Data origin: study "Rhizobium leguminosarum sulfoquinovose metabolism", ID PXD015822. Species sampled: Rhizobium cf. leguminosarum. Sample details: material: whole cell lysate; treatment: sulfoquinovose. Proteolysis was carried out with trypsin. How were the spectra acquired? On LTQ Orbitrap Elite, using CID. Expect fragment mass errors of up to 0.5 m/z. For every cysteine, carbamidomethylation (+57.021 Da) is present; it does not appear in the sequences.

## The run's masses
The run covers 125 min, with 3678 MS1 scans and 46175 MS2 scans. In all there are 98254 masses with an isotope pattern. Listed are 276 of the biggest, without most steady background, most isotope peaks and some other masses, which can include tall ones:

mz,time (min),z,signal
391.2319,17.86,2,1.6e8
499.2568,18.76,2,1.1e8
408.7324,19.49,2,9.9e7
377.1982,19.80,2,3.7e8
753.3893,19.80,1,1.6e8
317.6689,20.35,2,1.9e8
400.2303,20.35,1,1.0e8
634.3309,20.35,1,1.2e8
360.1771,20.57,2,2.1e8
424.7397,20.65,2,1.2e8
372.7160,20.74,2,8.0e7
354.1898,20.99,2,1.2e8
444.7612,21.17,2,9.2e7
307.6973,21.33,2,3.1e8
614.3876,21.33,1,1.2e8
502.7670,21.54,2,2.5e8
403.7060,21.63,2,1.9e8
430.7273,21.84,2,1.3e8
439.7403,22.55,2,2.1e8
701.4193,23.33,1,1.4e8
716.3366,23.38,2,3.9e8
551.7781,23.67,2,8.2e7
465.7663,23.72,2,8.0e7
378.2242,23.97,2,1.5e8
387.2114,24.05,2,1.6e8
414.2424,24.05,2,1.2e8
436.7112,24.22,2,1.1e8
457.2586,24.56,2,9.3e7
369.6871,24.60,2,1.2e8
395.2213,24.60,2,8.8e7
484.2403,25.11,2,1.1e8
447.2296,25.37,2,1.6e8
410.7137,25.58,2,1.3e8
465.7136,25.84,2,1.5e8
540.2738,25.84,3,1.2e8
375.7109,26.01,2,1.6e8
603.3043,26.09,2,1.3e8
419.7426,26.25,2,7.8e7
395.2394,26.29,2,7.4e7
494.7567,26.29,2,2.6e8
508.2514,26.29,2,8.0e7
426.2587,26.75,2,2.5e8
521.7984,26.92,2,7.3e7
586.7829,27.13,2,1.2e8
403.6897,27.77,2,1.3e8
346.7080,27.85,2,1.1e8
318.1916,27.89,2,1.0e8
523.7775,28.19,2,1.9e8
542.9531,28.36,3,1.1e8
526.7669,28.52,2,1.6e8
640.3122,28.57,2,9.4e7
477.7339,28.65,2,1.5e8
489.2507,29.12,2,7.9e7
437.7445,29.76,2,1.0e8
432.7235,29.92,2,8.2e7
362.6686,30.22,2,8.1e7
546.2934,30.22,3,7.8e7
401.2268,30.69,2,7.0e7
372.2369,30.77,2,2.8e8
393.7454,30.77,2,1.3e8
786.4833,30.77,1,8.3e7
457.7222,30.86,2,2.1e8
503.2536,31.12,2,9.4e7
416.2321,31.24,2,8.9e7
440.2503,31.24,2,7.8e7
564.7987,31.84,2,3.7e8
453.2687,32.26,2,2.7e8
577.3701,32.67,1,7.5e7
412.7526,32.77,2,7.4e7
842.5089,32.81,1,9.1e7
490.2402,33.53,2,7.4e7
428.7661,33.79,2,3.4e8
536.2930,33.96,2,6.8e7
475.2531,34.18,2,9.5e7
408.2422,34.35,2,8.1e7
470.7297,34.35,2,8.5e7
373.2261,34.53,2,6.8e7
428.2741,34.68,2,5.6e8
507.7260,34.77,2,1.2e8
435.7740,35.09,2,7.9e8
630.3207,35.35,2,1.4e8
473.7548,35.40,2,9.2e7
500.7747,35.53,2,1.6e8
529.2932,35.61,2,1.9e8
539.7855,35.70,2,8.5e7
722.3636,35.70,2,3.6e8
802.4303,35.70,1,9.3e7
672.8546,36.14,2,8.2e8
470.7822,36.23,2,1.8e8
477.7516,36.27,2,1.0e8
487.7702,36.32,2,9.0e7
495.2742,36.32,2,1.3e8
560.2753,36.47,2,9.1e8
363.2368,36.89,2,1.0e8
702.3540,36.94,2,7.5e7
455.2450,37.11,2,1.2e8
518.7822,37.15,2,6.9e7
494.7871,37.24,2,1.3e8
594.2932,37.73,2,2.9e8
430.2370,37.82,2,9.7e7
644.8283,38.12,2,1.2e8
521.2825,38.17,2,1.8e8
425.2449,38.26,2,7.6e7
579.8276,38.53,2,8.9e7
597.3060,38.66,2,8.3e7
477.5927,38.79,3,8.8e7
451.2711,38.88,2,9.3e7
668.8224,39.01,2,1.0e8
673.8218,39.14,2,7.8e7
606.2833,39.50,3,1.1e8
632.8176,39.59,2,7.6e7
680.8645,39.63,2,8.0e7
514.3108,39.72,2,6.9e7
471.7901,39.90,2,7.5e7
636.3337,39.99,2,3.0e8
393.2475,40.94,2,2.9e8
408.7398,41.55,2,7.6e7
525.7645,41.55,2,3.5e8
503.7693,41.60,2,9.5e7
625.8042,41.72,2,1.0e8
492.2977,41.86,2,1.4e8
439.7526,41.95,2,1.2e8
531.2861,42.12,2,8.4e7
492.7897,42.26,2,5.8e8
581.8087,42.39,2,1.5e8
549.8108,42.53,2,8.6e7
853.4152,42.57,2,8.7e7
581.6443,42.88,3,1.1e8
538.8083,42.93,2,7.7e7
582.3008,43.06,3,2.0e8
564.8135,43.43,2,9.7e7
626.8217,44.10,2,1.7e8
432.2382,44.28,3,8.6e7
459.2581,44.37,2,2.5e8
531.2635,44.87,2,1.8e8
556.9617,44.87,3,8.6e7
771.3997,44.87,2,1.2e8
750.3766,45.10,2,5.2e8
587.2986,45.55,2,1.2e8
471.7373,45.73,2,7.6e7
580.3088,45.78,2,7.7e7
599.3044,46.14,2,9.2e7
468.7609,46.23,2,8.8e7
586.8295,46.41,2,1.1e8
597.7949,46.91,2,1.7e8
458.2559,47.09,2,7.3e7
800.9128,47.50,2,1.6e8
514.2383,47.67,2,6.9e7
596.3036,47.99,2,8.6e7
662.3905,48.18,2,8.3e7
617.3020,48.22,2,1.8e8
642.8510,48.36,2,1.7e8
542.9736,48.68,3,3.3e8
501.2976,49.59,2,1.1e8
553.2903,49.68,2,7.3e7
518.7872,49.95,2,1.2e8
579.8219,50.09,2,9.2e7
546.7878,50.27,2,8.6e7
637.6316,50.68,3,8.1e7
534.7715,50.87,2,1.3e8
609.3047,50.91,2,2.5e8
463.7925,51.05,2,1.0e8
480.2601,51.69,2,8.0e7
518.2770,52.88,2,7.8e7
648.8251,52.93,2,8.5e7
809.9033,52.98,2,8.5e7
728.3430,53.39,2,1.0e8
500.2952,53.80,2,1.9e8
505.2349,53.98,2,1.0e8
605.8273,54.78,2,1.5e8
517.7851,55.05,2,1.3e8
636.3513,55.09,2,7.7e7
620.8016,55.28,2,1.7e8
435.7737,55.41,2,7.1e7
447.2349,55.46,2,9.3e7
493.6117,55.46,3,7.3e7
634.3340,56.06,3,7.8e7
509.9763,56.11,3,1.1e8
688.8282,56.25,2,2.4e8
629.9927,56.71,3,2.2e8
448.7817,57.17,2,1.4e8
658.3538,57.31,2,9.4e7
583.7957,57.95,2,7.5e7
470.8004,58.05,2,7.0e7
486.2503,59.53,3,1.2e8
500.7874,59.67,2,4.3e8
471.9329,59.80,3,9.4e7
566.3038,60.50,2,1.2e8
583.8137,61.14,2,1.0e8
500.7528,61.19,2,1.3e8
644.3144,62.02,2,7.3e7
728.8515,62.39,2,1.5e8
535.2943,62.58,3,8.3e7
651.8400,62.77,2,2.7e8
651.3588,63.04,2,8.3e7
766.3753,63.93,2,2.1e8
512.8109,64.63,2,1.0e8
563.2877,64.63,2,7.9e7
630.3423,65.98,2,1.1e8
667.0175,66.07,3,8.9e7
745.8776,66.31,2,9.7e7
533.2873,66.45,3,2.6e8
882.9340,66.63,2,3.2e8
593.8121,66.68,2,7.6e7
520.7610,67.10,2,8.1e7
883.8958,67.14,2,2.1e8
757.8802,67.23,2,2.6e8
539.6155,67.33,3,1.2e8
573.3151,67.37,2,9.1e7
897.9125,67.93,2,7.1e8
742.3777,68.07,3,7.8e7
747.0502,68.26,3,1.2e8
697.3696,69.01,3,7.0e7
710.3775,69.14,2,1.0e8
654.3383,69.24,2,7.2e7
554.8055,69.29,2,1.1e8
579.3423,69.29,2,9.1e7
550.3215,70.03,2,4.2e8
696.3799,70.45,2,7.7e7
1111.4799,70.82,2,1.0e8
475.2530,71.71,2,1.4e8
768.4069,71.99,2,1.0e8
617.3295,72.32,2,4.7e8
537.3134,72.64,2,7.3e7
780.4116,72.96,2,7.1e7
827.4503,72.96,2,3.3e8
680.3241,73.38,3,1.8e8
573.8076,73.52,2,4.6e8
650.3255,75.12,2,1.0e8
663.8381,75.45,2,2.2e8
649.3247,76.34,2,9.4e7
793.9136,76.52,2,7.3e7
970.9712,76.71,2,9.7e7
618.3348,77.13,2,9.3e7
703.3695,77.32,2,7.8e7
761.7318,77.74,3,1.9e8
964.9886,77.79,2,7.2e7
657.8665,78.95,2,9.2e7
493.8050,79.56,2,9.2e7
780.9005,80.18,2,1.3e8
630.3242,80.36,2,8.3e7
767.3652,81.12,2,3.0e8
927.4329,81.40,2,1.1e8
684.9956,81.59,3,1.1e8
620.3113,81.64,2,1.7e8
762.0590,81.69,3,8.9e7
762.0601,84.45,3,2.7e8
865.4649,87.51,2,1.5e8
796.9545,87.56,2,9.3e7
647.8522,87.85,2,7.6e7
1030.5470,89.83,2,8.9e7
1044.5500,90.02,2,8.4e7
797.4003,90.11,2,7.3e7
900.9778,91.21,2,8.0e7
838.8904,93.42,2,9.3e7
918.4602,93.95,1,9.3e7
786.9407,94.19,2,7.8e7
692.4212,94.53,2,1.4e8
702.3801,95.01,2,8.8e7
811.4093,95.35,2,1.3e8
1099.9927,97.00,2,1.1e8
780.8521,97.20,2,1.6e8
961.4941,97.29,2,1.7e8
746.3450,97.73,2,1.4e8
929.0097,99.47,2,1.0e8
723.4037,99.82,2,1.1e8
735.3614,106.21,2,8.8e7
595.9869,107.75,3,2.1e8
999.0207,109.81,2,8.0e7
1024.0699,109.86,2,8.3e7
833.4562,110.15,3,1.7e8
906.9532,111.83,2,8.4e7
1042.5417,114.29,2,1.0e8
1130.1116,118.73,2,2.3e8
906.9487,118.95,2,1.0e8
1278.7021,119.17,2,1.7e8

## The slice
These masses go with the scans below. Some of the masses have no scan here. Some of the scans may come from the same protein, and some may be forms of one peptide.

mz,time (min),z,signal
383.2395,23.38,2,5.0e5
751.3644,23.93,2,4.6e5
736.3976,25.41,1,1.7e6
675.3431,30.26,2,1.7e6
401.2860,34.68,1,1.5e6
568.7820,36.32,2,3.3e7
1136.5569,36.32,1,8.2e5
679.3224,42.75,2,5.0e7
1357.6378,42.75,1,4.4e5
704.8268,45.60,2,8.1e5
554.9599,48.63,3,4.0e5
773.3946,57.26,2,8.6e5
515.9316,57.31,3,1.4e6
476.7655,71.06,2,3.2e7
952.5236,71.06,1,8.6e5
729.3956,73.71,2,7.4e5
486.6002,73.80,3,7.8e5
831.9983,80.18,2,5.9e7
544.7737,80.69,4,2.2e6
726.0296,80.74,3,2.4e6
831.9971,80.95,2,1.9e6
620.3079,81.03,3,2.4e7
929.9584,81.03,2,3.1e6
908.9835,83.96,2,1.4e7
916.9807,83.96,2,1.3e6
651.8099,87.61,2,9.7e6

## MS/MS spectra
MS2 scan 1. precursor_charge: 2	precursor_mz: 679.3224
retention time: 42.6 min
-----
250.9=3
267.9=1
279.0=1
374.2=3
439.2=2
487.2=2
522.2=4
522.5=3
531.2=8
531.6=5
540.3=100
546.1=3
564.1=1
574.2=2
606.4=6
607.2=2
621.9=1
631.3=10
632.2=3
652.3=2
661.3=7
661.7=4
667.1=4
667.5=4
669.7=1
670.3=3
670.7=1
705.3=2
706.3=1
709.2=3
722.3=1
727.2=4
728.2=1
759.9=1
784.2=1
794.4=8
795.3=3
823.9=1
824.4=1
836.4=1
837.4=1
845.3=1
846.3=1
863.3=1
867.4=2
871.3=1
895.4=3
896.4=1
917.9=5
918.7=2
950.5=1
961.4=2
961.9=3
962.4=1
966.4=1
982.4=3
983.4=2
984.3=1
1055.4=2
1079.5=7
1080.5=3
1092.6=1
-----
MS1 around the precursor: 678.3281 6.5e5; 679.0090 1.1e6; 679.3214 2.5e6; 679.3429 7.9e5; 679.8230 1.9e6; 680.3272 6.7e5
Annotation:
374.2  y3
487.2  y4
540.3  y10^2+
546.1  b5-18
631.3  y6
632.2  y6 M+1
670.3  prec-18^2+
709.2  b6-18
727.2  b6
728.2  b6 M+1
794.4  y7
795.3  y7 M+1
895.4  y8
896.4  y8 M+1
982.4  y9
983.4  y9 M+1
1079.5  y10
1080.5  y10 M+1
Peptide: DYPSTYGSLAQR, probability 0.99

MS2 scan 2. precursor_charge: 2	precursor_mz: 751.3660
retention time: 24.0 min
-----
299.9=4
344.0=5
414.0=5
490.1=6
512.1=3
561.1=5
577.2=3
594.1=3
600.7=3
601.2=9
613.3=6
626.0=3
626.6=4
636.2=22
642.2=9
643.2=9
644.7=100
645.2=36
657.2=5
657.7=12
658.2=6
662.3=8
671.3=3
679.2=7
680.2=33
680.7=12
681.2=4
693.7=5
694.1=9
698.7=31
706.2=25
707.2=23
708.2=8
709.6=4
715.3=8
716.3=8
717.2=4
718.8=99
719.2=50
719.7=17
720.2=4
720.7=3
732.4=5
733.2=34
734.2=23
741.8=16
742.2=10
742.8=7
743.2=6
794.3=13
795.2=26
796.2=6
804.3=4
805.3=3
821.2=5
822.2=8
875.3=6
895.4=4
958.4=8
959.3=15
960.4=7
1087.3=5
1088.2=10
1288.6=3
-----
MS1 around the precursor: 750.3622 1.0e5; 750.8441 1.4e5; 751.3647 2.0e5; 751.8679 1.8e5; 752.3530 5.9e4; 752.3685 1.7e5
Annotation:
490.1  y4
512.1  b6
561.1  y5
644.7  y13^2+
662.3  y6
680.7  y14^2+
715.3  y7-18
733.2  y7
742.2  prec-18^2+
804.3  y8
805.3  y8 M+1
822.2  b10-18
875.3  y9
1288.6  y13
Peptide: AAAPSNDAAATAEVSR, probability 0.99

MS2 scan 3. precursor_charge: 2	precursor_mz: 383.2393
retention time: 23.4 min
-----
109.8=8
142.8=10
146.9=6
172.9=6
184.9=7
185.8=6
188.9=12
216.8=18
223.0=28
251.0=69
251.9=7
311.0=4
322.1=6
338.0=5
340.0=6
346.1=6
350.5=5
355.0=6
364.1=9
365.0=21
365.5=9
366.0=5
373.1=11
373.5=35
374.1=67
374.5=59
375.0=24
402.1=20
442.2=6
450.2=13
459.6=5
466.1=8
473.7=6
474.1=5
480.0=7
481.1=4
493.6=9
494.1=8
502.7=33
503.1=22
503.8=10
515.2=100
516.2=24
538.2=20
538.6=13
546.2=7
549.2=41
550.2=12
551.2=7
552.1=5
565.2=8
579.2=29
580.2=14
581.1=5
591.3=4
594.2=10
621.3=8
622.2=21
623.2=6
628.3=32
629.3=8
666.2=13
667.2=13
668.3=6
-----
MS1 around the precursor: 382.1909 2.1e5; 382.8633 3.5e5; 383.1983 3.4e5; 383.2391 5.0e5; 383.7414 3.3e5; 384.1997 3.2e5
Annotation: -
Peptide: none found

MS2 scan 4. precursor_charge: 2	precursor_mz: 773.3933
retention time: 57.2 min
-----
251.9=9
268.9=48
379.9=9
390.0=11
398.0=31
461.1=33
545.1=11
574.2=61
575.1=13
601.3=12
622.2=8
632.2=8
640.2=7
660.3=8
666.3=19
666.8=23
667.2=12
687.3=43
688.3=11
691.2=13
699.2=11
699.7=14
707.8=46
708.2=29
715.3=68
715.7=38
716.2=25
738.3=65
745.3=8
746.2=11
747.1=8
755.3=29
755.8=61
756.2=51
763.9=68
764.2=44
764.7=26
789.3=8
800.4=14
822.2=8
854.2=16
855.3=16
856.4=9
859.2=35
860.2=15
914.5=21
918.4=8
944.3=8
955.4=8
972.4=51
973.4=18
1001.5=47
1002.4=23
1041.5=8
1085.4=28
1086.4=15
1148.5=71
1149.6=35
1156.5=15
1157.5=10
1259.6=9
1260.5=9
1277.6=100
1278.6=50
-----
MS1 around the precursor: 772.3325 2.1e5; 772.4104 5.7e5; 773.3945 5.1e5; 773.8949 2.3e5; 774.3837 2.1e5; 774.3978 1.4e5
Annotation:
268.9  b2
390.0  y3
398.0  b3
461.1  y4
545.1  b4
574.2  y5
575.1  y5 M+1
632.2  b5
687.3  y6
688.3  y6 M+1
707.8  y12^2+
746.2  b6
764.2  prec-18^2+
800.4  y7
859.2  b7
860.2  b7 M+1
914.5  y8
955.4  b8-17
972.4  b8
973.4  b8 M+1
1001.5  y9
1002.4  y9 M+1
1085.4  b9
1086.4  b9 M+1
1148.5  y10
1149.6  y10 M+1
1156.5  b10
1157.5  b10 M+1
1259.6  y11-18
1277.6  y11
1278.6  y11 M+1
Peptide: MHEFSNLILANTR, probability 0.99

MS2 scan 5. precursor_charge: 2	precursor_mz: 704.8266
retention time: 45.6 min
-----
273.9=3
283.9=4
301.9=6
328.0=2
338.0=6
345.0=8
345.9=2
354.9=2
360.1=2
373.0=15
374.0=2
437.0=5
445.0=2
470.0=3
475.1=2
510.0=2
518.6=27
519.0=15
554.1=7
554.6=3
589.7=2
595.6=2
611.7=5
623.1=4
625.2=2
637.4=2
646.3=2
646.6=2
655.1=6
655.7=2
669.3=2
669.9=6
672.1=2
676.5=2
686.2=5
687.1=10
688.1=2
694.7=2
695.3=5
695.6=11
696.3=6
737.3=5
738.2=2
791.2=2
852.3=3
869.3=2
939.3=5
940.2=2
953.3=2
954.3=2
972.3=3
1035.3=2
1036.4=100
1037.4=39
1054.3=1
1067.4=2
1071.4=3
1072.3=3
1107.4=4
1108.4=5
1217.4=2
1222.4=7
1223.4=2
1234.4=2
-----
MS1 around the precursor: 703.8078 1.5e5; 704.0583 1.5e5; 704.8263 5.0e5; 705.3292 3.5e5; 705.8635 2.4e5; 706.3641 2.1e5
Annotation:
273.9  a3
283.9  b3-18
301.9  b3
338.0  y2
345.0  a4
373.0  b4
374.0  b4 M+1
437.0  y3
518.6  y8^2+
554.1  y9^2+
611.7  y10^2+
623.1  y4
672.1  b7
695.6  prec-18^2+
737.3  y5
738.2  y5 M+1
852.3  y6
939.3  y7
940.2  y7 M+1
954.3  b9-18
972.3  b9
1036.4  y8
1037.4  y8 M+1
1071.4  b10
1107.4  y9
1217.4  b11-17
1222.4  y10
1223.4  y10 M+1
1234.4  b11
Peptide: VSDAPSDNWVYR, probability 0.99

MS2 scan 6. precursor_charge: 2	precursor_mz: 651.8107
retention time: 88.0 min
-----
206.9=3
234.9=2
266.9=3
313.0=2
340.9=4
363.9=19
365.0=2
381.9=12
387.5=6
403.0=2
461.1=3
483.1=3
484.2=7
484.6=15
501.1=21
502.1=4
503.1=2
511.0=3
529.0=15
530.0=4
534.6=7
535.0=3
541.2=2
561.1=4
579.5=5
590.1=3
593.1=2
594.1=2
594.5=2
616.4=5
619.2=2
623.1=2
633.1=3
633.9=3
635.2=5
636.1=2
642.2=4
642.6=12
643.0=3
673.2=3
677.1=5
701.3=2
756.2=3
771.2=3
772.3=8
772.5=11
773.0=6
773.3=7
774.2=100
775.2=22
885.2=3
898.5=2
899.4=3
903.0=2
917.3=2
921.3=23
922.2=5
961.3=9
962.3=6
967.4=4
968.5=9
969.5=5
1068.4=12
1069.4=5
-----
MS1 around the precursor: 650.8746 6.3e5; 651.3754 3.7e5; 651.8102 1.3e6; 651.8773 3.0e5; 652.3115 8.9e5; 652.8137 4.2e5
Annotation:
206.9  a2
363.9  b3-18
365.0  b3-18 M+1
381.9  b3
387.5  y7^2+
461.1  y8^2+
501.1  a4
511.0  b4-18
529.0  b4
530.0  b4 M+1
534.6  y9^2+
590.1  y5
642.6  prec-18^2+
677.1  y6
756.2  y7-18
774.2  y7
775.2  y7 M+1
921.3  y8
922.2  y8 M+1
1068.4  y9
1069.4  y9 M+1
Peptide: FSFFPSGTHLY, probability 0.99

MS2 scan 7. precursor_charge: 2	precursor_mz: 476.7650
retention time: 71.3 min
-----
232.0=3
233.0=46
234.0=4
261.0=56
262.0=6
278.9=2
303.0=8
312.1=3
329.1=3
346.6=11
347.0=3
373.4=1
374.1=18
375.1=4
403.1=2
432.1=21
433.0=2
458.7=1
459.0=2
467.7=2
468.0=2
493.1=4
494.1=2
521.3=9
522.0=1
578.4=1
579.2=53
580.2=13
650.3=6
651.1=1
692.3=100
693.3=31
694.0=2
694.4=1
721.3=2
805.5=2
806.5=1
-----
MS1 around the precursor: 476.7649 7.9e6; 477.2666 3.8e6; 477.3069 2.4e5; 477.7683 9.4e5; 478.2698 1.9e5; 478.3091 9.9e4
Annotation:
232.0  y2
233.0  a2
261.0  b2
303.0  y3
346.6  y6^2+
374.1  b3
375.1  b3 M+1
432.1  y4
433.0  y4 M+1
467.7  prec-18^2+
493.1  a4
521.3  b4
579.2  y5
580.2  y5 M+1
650.3  b5
651.1  b5 M+1
692.3  y6
693.3  y6 M+1
721.3  b6
805.5  y7
806.5  y7 M+1
Peptide: FLLFEAGR, probability 0.99

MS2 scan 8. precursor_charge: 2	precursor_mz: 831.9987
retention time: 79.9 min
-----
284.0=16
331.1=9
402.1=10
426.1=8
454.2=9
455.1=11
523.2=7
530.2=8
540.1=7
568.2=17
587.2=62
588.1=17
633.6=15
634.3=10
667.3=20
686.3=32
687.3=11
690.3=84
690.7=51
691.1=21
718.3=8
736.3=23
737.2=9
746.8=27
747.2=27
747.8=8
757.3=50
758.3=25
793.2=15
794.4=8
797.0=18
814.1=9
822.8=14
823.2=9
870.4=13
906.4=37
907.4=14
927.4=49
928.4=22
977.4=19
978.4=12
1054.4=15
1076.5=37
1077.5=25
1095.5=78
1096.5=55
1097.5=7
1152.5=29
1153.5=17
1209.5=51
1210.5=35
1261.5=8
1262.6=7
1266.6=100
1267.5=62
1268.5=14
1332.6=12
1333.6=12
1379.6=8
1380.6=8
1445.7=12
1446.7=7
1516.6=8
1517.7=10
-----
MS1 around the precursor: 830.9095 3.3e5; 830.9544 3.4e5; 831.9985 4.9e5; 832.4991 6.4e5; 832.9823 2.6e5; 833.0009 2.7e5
Annotation:
284.0  b3
331.1  y3
402.1  y4
426.1  a5
454.2  b5
530.2  y5
540.1  a7
568.2  b7
587.2  y6
588.1  y6 M+1
633.6  y15^2+
686.3  y7
687.3  y7 M+1
690.3  y16^2+
718.3  b9-18
736.3  b9
737.2  b9 M+1
746.8  y17^2+
757.3  y8
758.3  y8 M+1
793.2  b10
794.4  b10 M+1
822.8  prec-18^2+
870.4  y9
906.4  b11
907.4  b11 M+1
927.4  y10
928.4  y10 M+1
977.4  b12
978.4  b12 M+1
1076.5  b13
1077.5  b13 M+1
1095.5  y12
1096.5  y12 M+1
1152.5  y13
1153.5  y13 M+1
1209.5  y14
1210.5  y14 M+1
1261.5  b15
1262.6  b15 M+1
1266.6  y15
1267.5  y15 M+1
1332.6  b16
1333.6  b16 M+1
1379.6  y16
1380.6  y16 M+1
1445.7  b17
1446.7  b17 M+1
1516.6  b18
Peptide: VAIIGGGPAGLAVGQALAK, probability 0.99

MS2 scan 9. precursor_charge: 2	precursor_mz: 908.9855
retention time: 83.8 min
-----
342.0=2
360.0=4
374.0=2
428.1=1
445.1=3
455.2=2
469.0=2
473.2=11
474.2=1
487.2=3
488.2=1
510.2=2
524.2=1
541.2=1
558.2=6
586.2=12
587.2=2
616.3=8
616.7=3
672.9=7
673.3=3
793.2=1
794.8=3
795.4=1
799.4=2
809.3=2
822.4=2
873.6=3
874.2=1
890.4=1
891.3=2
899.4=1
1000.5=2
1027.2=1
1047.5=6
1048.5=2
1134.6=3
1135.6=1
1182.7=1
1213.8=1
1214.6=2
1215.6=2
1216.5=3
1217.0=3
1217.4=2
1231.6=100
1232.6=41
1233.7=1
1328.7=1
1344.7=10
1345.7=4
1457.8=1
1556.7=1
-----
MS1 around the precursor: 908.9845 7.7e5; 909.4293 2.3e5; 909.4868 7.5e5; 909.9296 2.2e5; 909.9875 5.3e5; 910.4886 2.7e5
Annotation:
360.0  b3
445.1  a4
455.2  b4-18
473.2  b4
474.2  b4 M+1
558.2  a5
586.2  b5
587.2  b5 M+1
616.3  y11^2+
672.9  y12^2+
822.4  y7
1047.5  y9
1048.5  y9 M+1
1134.6  y10
1135.6  y10 M+1
1214.6  y11-17
1231.6  y11
1232.6  y11 M+1
1344.7  y12
1345.7  y12 M+1
Peptide: VEMIIPSPQGYLVQSR, probability 0.99

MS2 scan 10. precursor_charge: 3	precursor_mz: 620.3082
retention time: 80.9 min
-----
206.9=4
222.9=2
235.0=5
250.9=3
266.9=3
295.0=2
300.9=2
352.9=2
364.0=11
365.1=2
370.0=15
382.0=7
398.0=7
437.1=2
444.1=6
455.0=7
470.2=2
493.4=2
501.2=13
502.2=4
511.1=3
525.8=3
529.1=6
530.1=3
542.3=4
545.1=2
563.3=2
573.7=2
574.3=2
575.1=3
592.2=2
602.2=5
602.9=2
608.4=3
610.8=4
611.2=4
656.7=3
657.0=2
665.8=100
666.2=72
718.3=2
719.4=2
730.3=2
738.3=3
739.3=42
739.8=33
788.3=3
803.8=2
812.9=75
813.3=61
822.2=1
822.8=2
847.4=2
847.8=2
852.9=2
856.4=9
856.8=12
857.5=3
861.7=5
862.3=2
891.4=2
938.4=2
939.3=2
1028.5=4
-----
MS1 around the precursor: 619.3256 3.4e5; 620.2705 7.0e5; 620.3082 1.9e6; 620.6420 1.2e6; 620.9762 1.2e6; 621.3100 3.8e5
Compared with scan 6, the neutral mass is about 556.30 Da heavier. The peaks in common include that scan's b3 and b4. Shifted by that mass, divided by the ion's charge: scan 6's y7^2+ to 665.8 (y12^2+ here), y8^2+ to 739.3 (y13^2+ here), y9^2+ to 812.9 (y14^2+ here).
Annotation:
235.0  b2
364.0  b3-18 or y9^3+
370.0  y6^2+
382.0  b3
501.2  a4
511.1  b4-18
529.1  b4
530.1  b4 M+1
665.8  y12^2+
738.3  y6
739.3  y13^2+
812.9  y14^2+
856.8  y15^2+
Peptide: FSFFPSGTHLYTLEGR, probability 0.99

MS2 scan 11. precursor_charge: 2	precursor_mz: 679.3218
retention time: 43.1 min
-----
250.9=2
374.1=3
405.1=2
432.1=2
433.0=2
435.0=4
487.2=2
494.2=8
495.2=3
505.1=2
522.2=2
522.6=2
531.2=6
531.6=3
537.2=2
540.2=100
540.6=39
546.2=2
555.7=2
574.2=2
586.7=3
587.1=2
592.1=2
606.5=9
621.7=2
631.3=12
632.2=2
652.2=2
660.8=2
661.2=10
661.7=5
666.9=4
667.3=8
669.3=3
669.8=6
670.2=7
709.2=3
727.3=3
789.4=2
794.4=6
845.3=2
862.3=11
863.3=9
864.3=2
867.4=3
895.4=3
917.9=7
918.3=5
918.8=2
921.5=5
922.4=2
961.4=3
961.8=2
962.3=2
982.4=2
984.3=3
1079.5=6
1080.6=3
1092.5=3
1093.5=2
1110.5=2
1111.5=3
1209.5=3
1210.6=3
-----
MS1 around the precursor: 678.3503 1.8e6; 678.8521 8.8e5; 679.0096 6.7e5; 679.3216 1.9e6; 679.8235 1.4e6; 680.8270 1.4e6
The same precursor as scan 1. The peaks in common include that scan's b6, y3, y4, y6, y7, y8, y10 and y10^2+.
Annotation:
374.1  y3
435.0  a4
487.2  y4
540.2  y10^2+
546.2  b5-18
574.2  y5
631.3  y6
632.2  y6 M+1
709.2  b6-18
727.3  b6
794.4  y7
895.4  y8
984.3  b9
1079.5  y10
1080.6  y10 M+1
Peptide: DYPSTYGSLAQR, probability 0.99

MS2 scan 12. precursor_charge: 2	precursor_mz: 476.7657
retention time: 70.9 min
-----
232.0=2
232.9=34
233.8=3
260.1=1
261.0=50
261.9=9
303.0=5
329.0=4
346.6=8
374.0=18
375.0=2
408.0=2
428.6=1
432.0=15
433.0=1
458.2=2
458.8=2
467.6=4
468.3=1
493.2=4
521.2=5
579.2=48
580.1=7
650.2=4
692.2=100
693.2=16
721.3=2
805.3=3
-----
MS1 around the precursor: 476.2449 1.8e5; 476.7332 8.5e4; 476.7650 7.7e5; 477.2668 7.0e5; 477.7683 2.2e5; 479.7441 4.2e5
The same precursor as scan 7 and at about the same time. The peaks in common include scan 7's b6, y2, y3, y4, y5, y6, y6^2+ and y7.
Annotation:
232.0  y2
232.9  a2
261.0  b2
303.0  y3
346.6  y6^2+
374.0  b3
375.0  b3 M+1
432.0  y4
433.0  y4 M+1
467.6  prec-18^2+
493.2  a4
521.2  b4
579.2  y5
580.1  y5 M+1
650.2  b5
692.2  y6
693.2  y6 M+1
721.3  b6
805.3  y7
Peptide: FLLFEAGR, probability 0.99

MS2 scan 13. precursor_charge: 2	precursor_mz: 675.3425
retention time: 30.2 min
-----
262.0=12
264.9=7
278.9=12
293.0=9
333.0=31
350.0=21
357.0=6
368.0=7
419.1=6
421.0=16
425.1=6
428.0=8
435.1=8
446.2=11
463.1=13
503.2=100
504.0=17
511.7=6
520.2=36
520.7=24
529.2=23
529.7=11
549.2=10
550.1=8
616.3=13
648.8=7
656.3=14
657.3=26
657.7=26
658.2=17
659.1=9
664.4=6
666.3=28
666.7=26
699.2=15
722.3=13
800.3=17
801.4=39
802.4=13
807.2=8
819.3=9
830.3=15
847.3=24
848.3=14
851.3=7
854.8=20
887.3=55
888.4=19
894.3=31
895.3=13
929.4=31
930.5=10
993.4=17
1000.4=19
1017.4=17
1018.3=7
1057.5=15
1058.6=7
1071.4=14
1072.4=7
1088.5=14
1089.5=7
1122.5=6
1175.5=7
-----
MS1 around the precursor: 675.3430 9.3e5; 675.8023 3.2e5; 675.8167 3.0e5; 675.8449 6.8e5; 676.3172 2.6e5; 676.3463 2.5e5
Annotation:
262.0  y2
264.9  a2
293.0  b2
333.0  y3
421.0  b3
446.2  y4
503.2  y5
504.0  y5 M+1
520.2  y10-18^2+
529.2  y10^2+
549.2  b4
616.3  y6
666.3  prec-18^2+
801.4  y8
802.4  y8 M+1
819.3  a7
830.3  b7-17
847.3  b7
848.3  b7 M+1
887.3  b8-17
888.4  b8-17 M+1
929.4  y9
930.5  y9 M+1
1000.4  b9-17
1017.4  b9
1018.3  b9 M+1
1057.5  y10
1058.6  y10 M+1
1071.4  b10-17
1072.4  b10-17 M+1
1088.5  b10
1089.5  b10 M+1
1175.5  b11
Peptide: YEQQQGIGLASR, probability 0.99

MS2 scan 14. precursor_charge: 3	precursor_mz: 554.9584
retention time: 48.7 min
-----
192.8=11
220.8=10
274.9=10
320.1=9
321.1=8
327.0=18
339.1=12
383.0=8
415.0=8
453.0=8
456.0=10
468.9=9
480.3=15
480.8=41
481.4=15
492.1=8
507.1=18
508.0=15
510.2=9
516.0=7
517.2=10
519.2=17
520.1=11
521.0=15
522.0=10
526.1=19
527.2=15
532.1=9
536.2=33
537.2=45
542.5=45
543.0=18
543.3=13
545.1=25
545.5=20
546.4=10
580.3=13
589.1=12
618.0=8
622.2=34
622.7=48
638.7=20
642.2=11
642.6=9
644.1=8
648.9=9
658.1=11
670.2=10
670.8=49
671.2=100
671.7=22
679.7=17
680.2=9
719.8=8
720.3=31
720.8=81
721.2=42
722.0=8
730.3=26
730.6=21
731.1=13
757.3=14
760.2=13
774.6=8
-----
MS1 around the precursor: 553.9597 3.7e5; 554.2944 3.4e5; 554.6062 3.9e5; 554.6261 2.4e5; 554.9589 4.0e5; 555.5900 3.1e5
Annotation: -
Peptide: not identified

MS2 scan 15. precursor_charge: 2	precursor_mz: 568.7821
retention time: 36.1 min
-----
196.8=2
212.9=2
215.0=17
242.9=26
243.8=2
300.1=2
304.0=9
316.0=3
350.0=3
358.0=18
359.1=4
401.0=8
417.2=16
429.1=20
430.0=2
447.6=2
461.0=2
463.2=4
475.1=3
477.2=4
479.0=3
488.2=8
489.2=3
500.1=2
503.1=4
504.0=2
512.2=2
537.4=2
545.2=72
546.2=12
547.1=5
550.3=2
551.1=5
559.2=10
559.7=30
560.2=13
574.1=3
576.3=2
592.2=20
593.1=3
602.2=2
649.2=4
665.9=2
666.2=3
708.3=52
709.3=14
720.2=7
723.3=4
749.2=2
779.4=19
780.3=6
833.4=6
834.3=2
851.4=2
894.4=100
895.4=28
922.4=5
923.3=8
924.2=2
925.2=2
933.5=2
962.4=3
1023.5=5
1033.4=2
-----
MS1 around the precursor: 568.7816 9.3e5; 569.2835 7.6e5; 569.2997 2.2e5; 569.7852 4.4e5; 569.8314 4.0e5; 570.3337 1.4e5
Annotation:
215.0  a2
242.9  b2
304.0  y2
358.0  b3
359.1  b3 M+1
401.0  a4
417.2  y3
429.1  b4
430.0  b4 M+1
447.6  y8^2+
488.2  y4
489.2  y4 M+1
512.2  y9^2+
545.2  y5
546.2  y5 M+1
559.7  prec-18^2+
574.1  b5-18
592.2  b5
593.1  b5 M+1
649.2  b6
708.3  y6
709.3  y6 M+1
720.2  b7
779.4  y7
780.3  y7 M+1
833.4  b8
834.3  b8 M+1
894.4  y8
895.4  y8 M+1
962.4  b9
1023.5  y9
Peptide: LEDAYGAIER, probability 0.99

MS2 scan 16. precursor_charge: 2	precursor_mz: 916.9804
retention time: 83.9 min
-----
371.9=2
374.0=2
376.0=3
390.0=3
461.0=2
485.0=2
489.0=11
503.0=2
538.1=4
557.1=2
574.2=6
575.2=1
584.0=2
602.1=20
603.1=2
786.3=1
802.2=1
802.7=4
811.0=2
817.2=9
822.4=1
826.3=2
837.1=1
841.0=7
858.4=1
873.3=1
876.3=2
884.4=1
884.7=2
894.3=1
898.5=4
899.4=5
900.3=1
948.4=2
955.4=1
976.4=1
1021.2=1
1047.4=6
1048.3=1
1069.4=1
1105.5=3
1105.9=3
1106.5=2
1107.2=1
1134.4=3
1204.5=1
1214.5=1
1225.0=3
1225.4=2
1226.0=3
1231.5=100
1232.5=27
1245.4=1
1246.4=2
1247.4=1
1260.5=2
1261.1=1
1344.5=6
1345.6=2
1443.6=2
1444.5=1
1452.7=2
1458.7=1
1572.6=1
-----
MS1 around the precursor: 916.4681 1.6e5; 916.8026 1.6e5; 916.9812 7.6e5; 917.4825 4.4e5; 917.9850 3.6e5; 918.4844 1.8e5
Against scan 9, the neutral mass is about 15.99 Da heavier. The peaks in common include scan 9's y9, y10 and y11. Shifted by that mass: scan 9's b3 to 376.0.
Annotation:
376.0  b3
390.0  y3
461.0  a4
489.0  b4 or y4
574.2  a5
602.1  b5 or y5
802.7  y14^2+
1047.4  y9
1048.3  y9 M+1
1134.4  y10
1231.5  y11
1232.5  y11 M+1
Peptide: VEM[Oxidation]IIPSPQGYLVQSR, probability 0.99

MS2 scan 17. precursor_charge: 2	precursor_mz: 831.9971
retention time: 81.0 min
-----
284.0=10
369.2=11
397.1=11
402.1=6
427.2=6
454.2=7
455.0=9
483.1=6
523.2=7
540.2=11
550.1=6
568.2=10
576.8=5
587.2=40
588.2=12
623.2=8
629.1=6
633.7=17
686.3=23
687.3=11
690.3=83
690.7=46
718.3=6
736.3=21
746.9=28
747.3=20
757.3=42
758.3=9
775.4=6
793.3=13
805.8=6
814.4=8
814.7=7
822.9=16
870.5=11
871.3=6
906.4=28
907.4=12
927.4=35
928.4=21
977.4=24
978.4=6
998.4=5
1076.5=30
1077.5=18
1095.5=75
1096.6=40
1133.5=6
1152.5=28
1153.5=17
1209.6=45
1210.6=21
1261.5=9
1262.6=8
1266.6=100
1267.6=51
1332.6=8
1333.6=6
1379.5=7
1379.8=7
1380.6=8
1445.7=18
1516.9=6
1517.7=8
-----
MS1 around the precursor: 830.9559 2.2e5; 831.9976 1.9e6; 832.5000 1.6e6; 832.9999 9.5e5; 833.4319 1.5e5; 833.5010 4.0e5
The same precursor as scan 8. The peaks in common include scan 8's y12, y13, y14, y15, y15^2+, y16, y16^2+ and y17^2+.
Annotation:
284.0  b3
369.2  a4
397.1  b4
402.1  y4
454.2  b5
483.1  a6
540.2  a7
550.1  b7-18
568.2  b7
576.8  y13^2+
587.2  y6
588.2  y6 M+1
633.7  y15^2+
686.3  y7
687.3  y7 M+1
690.3  y16^2+
718.3  b9-18
736.3  b9
746.9  y17^2+
757.3  y8
758.3  y8 M+1
775.4  b10-18
793.3  b10
822.9  prec-18^2+
870.5  y9
906.4  b11
907.4  b11 M+1
927.4  y10
928.4  y10 M+1
977.4  b12
978.4  b12 M+1
998.4  y11
1076.5  b13
1077.5  b13 M+1
1095.5  y12
1096.6  y12 M+1
1133.5  b14
1152.5  y13
1153.5  y13 M+1
1209.6  y14
1210.6  y14 M+1
1261.5  b15
1262.6  b15 M+1
1266.6  y15
1267.6  y15 M+1
1332.6  b16
1333.6  b16 M+1
1379.8  y16
1445.7  b17
1516.9  b18
Peptide: VAIIGGGPAGLAVGQALAK, probability 0.99

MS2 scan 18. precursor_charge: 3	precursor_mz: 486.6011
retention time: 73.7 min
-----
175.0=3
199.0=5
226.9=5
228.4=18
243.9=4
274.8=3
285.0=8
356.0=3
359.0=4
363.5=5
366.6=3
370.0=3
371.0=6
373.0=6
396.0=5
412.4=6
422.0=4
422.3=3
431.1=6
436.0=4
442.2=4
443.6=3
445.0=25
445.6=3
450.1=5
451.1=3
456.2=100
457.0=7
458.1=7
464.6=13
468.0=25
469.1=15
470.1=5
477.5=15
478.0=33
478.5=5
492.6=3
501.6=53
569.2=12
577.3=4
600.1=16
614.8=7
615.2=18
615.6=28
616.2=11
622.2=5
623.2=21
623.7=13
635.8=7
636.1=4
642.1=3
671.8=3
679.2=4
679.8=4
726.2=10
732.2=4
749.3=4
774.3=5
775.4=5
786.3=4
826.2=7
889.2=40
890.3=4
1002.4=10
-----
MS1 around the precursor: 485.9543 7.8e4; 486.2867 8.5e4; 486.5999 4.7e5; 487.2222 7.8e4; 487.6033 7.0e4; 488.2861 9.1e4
Annotation:
175.0  y1
285.0  y5^2+
359.0  y3
363.5  b7^2+
366.6  y6^2+
445.0  b8^2+
456.2  y4
457.0  y4 M+1
501.6  b9^2+
569.2  y5
726.2  b7
889.2  b8
890.3  b8 M+1
1002.4  b9
Peptide: AHAIFDAYLPLAR, probability 0.90

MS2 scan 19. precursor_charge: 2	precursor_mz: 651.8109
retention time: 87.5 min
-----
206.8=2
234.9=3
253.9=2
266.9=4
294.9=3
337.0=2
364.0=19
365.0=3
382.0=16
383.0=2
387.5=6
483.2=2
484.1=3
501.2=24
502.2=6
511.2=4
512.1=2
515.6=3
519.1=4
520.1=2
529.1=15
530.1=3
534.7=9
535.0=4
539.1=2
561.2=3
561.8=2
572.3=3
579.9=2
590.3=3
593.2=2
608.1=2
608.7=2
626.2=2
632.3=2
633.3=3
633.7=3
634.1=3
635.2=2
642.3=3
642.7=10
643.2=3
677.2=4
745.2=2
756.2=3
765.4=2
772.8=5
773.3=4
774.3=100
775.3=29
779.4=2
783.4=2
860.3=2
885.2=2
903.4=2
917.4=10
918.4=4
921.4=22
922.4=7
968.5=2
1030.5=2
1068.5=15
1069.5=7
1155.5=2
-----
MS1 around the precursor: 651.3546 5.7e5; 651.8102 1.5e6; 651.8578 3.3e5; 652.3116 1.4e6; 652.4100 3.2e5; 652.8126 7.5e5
The same precursor as scan 6. Recurring here: that scan's b3, b4, y5, y6, y7, y8, y9 and y9^2+.
Annotation:
234.9  b2
294.9  y2
364.0  b3-18
365.0  b3-18 M+1
382.0  b3
383.0  b3 M+1
501.2  a4
511.2  b4-18
529.1  b4
530.1  b4 M+1
534.7  y9^2+
590.3  y5
626.2  b5
642.7  prec-18^2+
677.2  y6
756.2  y7-18
774.3  y7
775.3  y7 M+1
903.4  y8-18
921.4  y8
922.4  y8 M+1
1068.5  y9
1069.5  y9 M+1
1155.5  y10
Peptide: FSFFPSGTHLY, probability 0.99

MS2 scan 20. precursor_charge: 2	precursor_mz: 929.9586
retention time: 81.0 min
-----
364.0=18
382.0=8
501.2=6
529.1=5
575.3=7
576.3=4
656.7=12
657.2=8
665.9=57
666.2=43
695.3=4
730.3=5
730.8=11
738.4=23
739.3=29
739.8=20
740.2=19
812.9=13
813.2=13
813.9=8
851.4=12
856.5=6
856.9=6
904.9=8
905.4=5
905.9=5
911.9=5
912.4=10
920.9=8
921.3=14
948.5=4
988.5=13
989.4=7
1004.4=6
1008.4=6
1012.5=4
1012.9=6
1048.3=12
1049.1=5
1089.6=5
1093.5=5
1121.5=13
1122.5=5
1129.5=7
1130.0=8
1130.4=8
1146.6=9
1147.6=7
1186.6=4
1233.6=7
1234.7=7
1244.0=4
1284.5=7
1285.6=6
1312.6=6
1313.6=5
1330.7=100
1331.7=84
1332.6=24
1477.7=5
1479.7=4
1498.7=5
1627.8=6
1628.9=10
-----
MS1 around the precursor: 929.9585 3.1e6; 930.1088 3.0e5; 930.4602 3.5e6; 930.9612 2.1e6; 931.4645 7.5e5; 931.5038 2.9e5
Same neutral mass as scan 10, in a different charge state and at about the same time. Recurring here: that scan's b3, y6, y12^2+, y13^2+, y14^2+ and y15^2+.
Annotation:
364.0  b3-18
382.0  b3
501.2  a4
575.3  y5
665.9  y12^2+
695.3  b6-18
730.3  y13-18^2+
738.4  y6
739.3  y13^2+
812.9  y14^2+
851.4  y7
856.5  y15^2+
920.9  prec-18^2+
988.5  y8
989.4  y8 M+1
1008.4  b9
1089.6  y9
1093.5  a10
1121.5  b10
1122.5  b10 M+1
1129.5  y10-17
1146.6  y10
1147.6  y10 M+1
1233.6  y11
1284.5  b11
1285.6  b11 M+1
1312.6  y12-18
1330.7  y12
1331.7  y12 M+1
1477.7  y13
1498.7  b13
1627.8  b14
Peptide: FSFFPSGTHLYTLEGR, probability 0.99

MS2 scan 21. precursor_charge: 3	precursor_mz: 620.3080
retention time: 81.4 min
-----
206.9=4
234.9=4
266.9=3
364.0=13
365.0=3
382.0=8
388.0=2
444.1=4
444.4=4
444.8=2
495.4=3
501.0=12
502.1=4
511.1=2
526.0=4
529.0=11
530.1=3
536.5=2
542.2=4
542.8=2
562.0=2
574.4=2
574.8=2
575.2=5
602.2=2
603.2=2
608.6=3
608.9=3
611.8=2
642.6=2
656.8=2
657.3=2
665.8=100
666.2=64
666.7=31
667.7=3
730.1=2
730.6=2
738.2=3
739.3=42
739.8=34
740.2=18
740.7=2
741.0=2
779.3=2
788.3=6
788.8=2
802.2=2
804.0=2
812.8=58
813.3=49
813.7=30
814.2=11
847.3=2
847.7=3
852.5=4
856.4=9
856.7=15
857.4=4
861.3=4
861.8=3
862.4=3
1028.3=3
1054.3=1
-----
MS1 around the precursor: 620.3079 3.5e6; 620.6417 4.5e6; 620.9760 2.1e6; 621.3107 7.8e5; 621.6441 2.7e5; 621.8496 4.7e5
The same neutral mass as scan 20, at another charge and at about the same time. Shared peaks include scan 20's b3, y5, y6, y12^2+, y13^2+, y14^2+ and y15^2+.
Annotation:
206.9  a2
234.9  b2
364.0  b3-18 or y9^3+
382.0  b3
501.0  a4
511.1  b4-18
529.0  b4
530.1  b4 M+1
575.2  y5
642.6  b11^2+
665.8  y12^2+
738.2  y6
739.3  y13^2+
812.8  y14^2+
856.7  y15^2+
Peptide: FSFFPSGTHLYTLEGR, probability 0.90

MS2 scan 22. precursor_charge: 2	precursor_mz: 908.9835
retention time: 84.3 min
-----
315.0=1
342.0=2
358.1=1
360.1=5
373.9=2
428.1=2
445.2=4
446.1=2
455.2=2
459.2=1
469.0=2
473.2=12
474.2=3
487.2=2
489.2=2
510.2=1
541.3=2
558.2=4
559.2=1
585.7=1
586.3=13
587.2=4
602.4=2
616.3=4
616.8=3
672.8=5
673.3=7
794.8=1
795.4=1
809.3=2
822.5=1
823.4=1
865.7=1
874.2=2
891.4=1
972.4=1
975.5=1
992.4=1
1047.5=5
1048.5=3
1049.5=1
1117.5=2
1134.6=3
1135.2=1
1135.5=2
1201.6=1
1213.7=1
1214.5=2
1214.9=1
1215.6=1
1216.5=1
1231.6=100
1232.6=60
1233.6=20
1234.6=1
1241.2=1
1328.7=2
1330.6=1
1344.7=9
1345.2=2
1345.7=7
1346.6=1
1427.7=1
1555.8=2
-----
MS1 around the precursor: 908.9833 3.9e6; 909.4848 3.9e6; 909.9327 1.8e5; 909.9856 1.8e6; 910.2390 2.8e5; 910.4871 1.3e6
Same precursor as scan 9. The peaks in common include that scan's b4, b5, y9, y10, y11, y11^2+, y12 and y12^2+.
Annotation:
360.1  b3
445.2  a4
455.2  b4-18
473.2  b4
474.2  b4 M+1
558.2  a5
586.3  b5
587.2  b5 M+1
602.4  y5
616.3  y11^2+
672.8  y12^2+
1047.5  y9
1048.5  y9 M+1
1134.6  y10
1214.5  y11-17
1231.6  y11
1232.6  y11 M+1
1328.7  b12
1344.7  y12
1427.7  b13
1555.8  b14
Peptide: VEMIIPSPQGYLVQSR, probability 0.99

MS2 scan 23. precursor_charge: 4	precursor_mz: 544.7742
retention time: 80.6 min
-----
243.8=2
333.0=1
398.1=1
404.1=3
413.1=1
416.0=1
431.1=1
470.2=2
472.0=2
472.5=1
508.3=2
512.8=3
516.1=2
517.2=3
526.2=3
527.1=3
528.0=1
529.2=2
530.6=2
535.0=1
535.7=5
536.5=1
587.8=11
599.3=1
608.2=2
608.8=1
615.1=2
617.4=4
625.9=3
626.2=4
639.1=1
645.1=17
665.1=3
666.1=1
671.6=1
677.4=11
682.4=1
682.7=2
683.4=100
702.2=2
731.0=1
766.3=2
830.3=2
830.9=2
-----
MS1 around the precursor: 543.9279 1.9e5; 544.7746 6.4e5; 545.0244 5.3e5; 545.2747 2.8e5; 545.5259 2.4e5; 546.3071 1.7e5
Annotation:
243.8  b3
404.1  y4
472.0  b9^2+
517.2  y5
587.8  y15^3+
617.4  y11^2+
626.2  y16^3+
645.1  y17^3+
677.4  y18-18^3+
683.4  y18^3+
Peptide: GADGDLREEFFTHLAIATGR, probability 0.95

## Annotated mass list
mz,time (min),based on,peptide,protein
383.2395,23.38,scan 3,unknown,-
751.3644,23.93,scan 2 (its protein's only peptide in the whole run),AAAPSNDAAATAEVSR,Transmembrane protein (A0A7Y2R3R3) (rests on one peptide)
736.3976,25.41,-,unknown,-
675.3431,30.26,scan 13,YEQQQGIGLASR,Dihydrodipicolinate synthase family protein (A0A179C0W5)
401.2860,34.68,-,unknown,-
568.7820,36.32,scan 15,LEDAYGAIER,NAD(P)-binding protein (A0A7M3DJ47)
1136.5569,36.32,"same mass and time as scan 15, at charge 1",LEDAYGAIER,NAD(P)-binding protein (A0A7M3DJ47)
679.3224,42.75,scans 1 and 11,DYPSTYGSLAQR,NAD(P)-binding protein (A0A7M3DJ47)
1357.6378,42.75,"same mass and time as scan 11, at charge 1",DYPSTYGSLAQR,NAD(P)-binding protein (A0A7M3DJ47)
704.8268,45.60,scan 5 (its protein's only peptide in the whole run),VSDAPSDNWVYR,ubiA (rests on one peptide)
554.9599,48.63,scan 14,unknown,-
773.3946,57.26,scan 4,MHEFSNLILANTR,NAD(P)-binding protein (A0A7M3DJ47)
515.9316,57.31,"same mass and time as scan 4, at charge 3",MHEFSNLILANTR,NAD(P)-binding protein (A0A7M3DJ47)
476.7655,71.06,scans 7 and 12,FLLFEAGR,NAD(P)-binding protein (A0A7M3DJ47)
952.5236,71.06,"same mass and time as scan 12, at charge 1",FLLFEAGR,NAD(P)-binding protein (A0A7M3DJ47)
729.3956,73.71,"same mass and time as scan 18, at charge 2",AHAIFDAYLPLAR,Dihydrodipicolinate synthase family protein (A0A179C0W5)
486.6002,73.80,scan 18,AHAIFDAYLPLAR,Dihydrodipicolinate synthase family protein (A0A179C0W5)
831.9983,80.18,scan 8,VAIIGGGPAGLAVGQALAK,NAD(P)-binding protein (A0A7M3DJ47)
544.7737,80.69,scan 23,GADGDLREEFFTHLAIATGR,NAD(P)-binding protein (A0A7M3DJ47)
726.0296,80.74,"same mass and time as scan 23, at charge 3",GADGDLREEFFTHLAIATGR,NAD(P)-binding protein (A0A7M3DJ47)
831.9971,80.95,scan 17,VAIIGGGPAGLAVGQALAK,NAD(P)-binding protein (A0A7M3DJ47)
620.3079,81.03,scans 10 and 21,FSFFPSGTHLYTLEGR,NAD(P)-binding protein (A0A7M3DJ47)
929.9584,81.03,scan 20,FSFFPSGTHLYTLEGR,NAD(P)-binding protein (A0A7M3DJ47)
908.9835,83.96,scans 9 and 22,VEMIIPSPQGYLVQSR,NAD(P)-binding protein (A0A7M3DJ47)
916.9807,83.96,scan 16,VEM[Oxidation]IIPSPQGYLVQSR,NAD(P)-binding protein (A0A7M3DJ47)
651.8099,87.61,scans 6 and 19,FSFFPSGTHLY,NAD(P)-binding protein (A0A7M3DJ47)

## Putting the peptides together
- Scans 1, 4, 6, 7, 8, 9, 10, 11, 12, 15, 16, 17, 19, 20, 21, 22 and 23: 9 peptides of NAD(P)-binding protein (ELH90_35455, A0A7M3DJ47, Rhizobium leguminosarum). These scans cover residues 4-22, 27-34, 62-77, 80-89, 120-131 and 139-187 of its 453 residues.
- Scans 13 and 18: 2 peptides of Dihydrodipicolinate synthase family protein (A4U53_12235, A0A179C0W5, Rhizobium leguminosarum). These scans cover residues 240-264 of its 310 residues.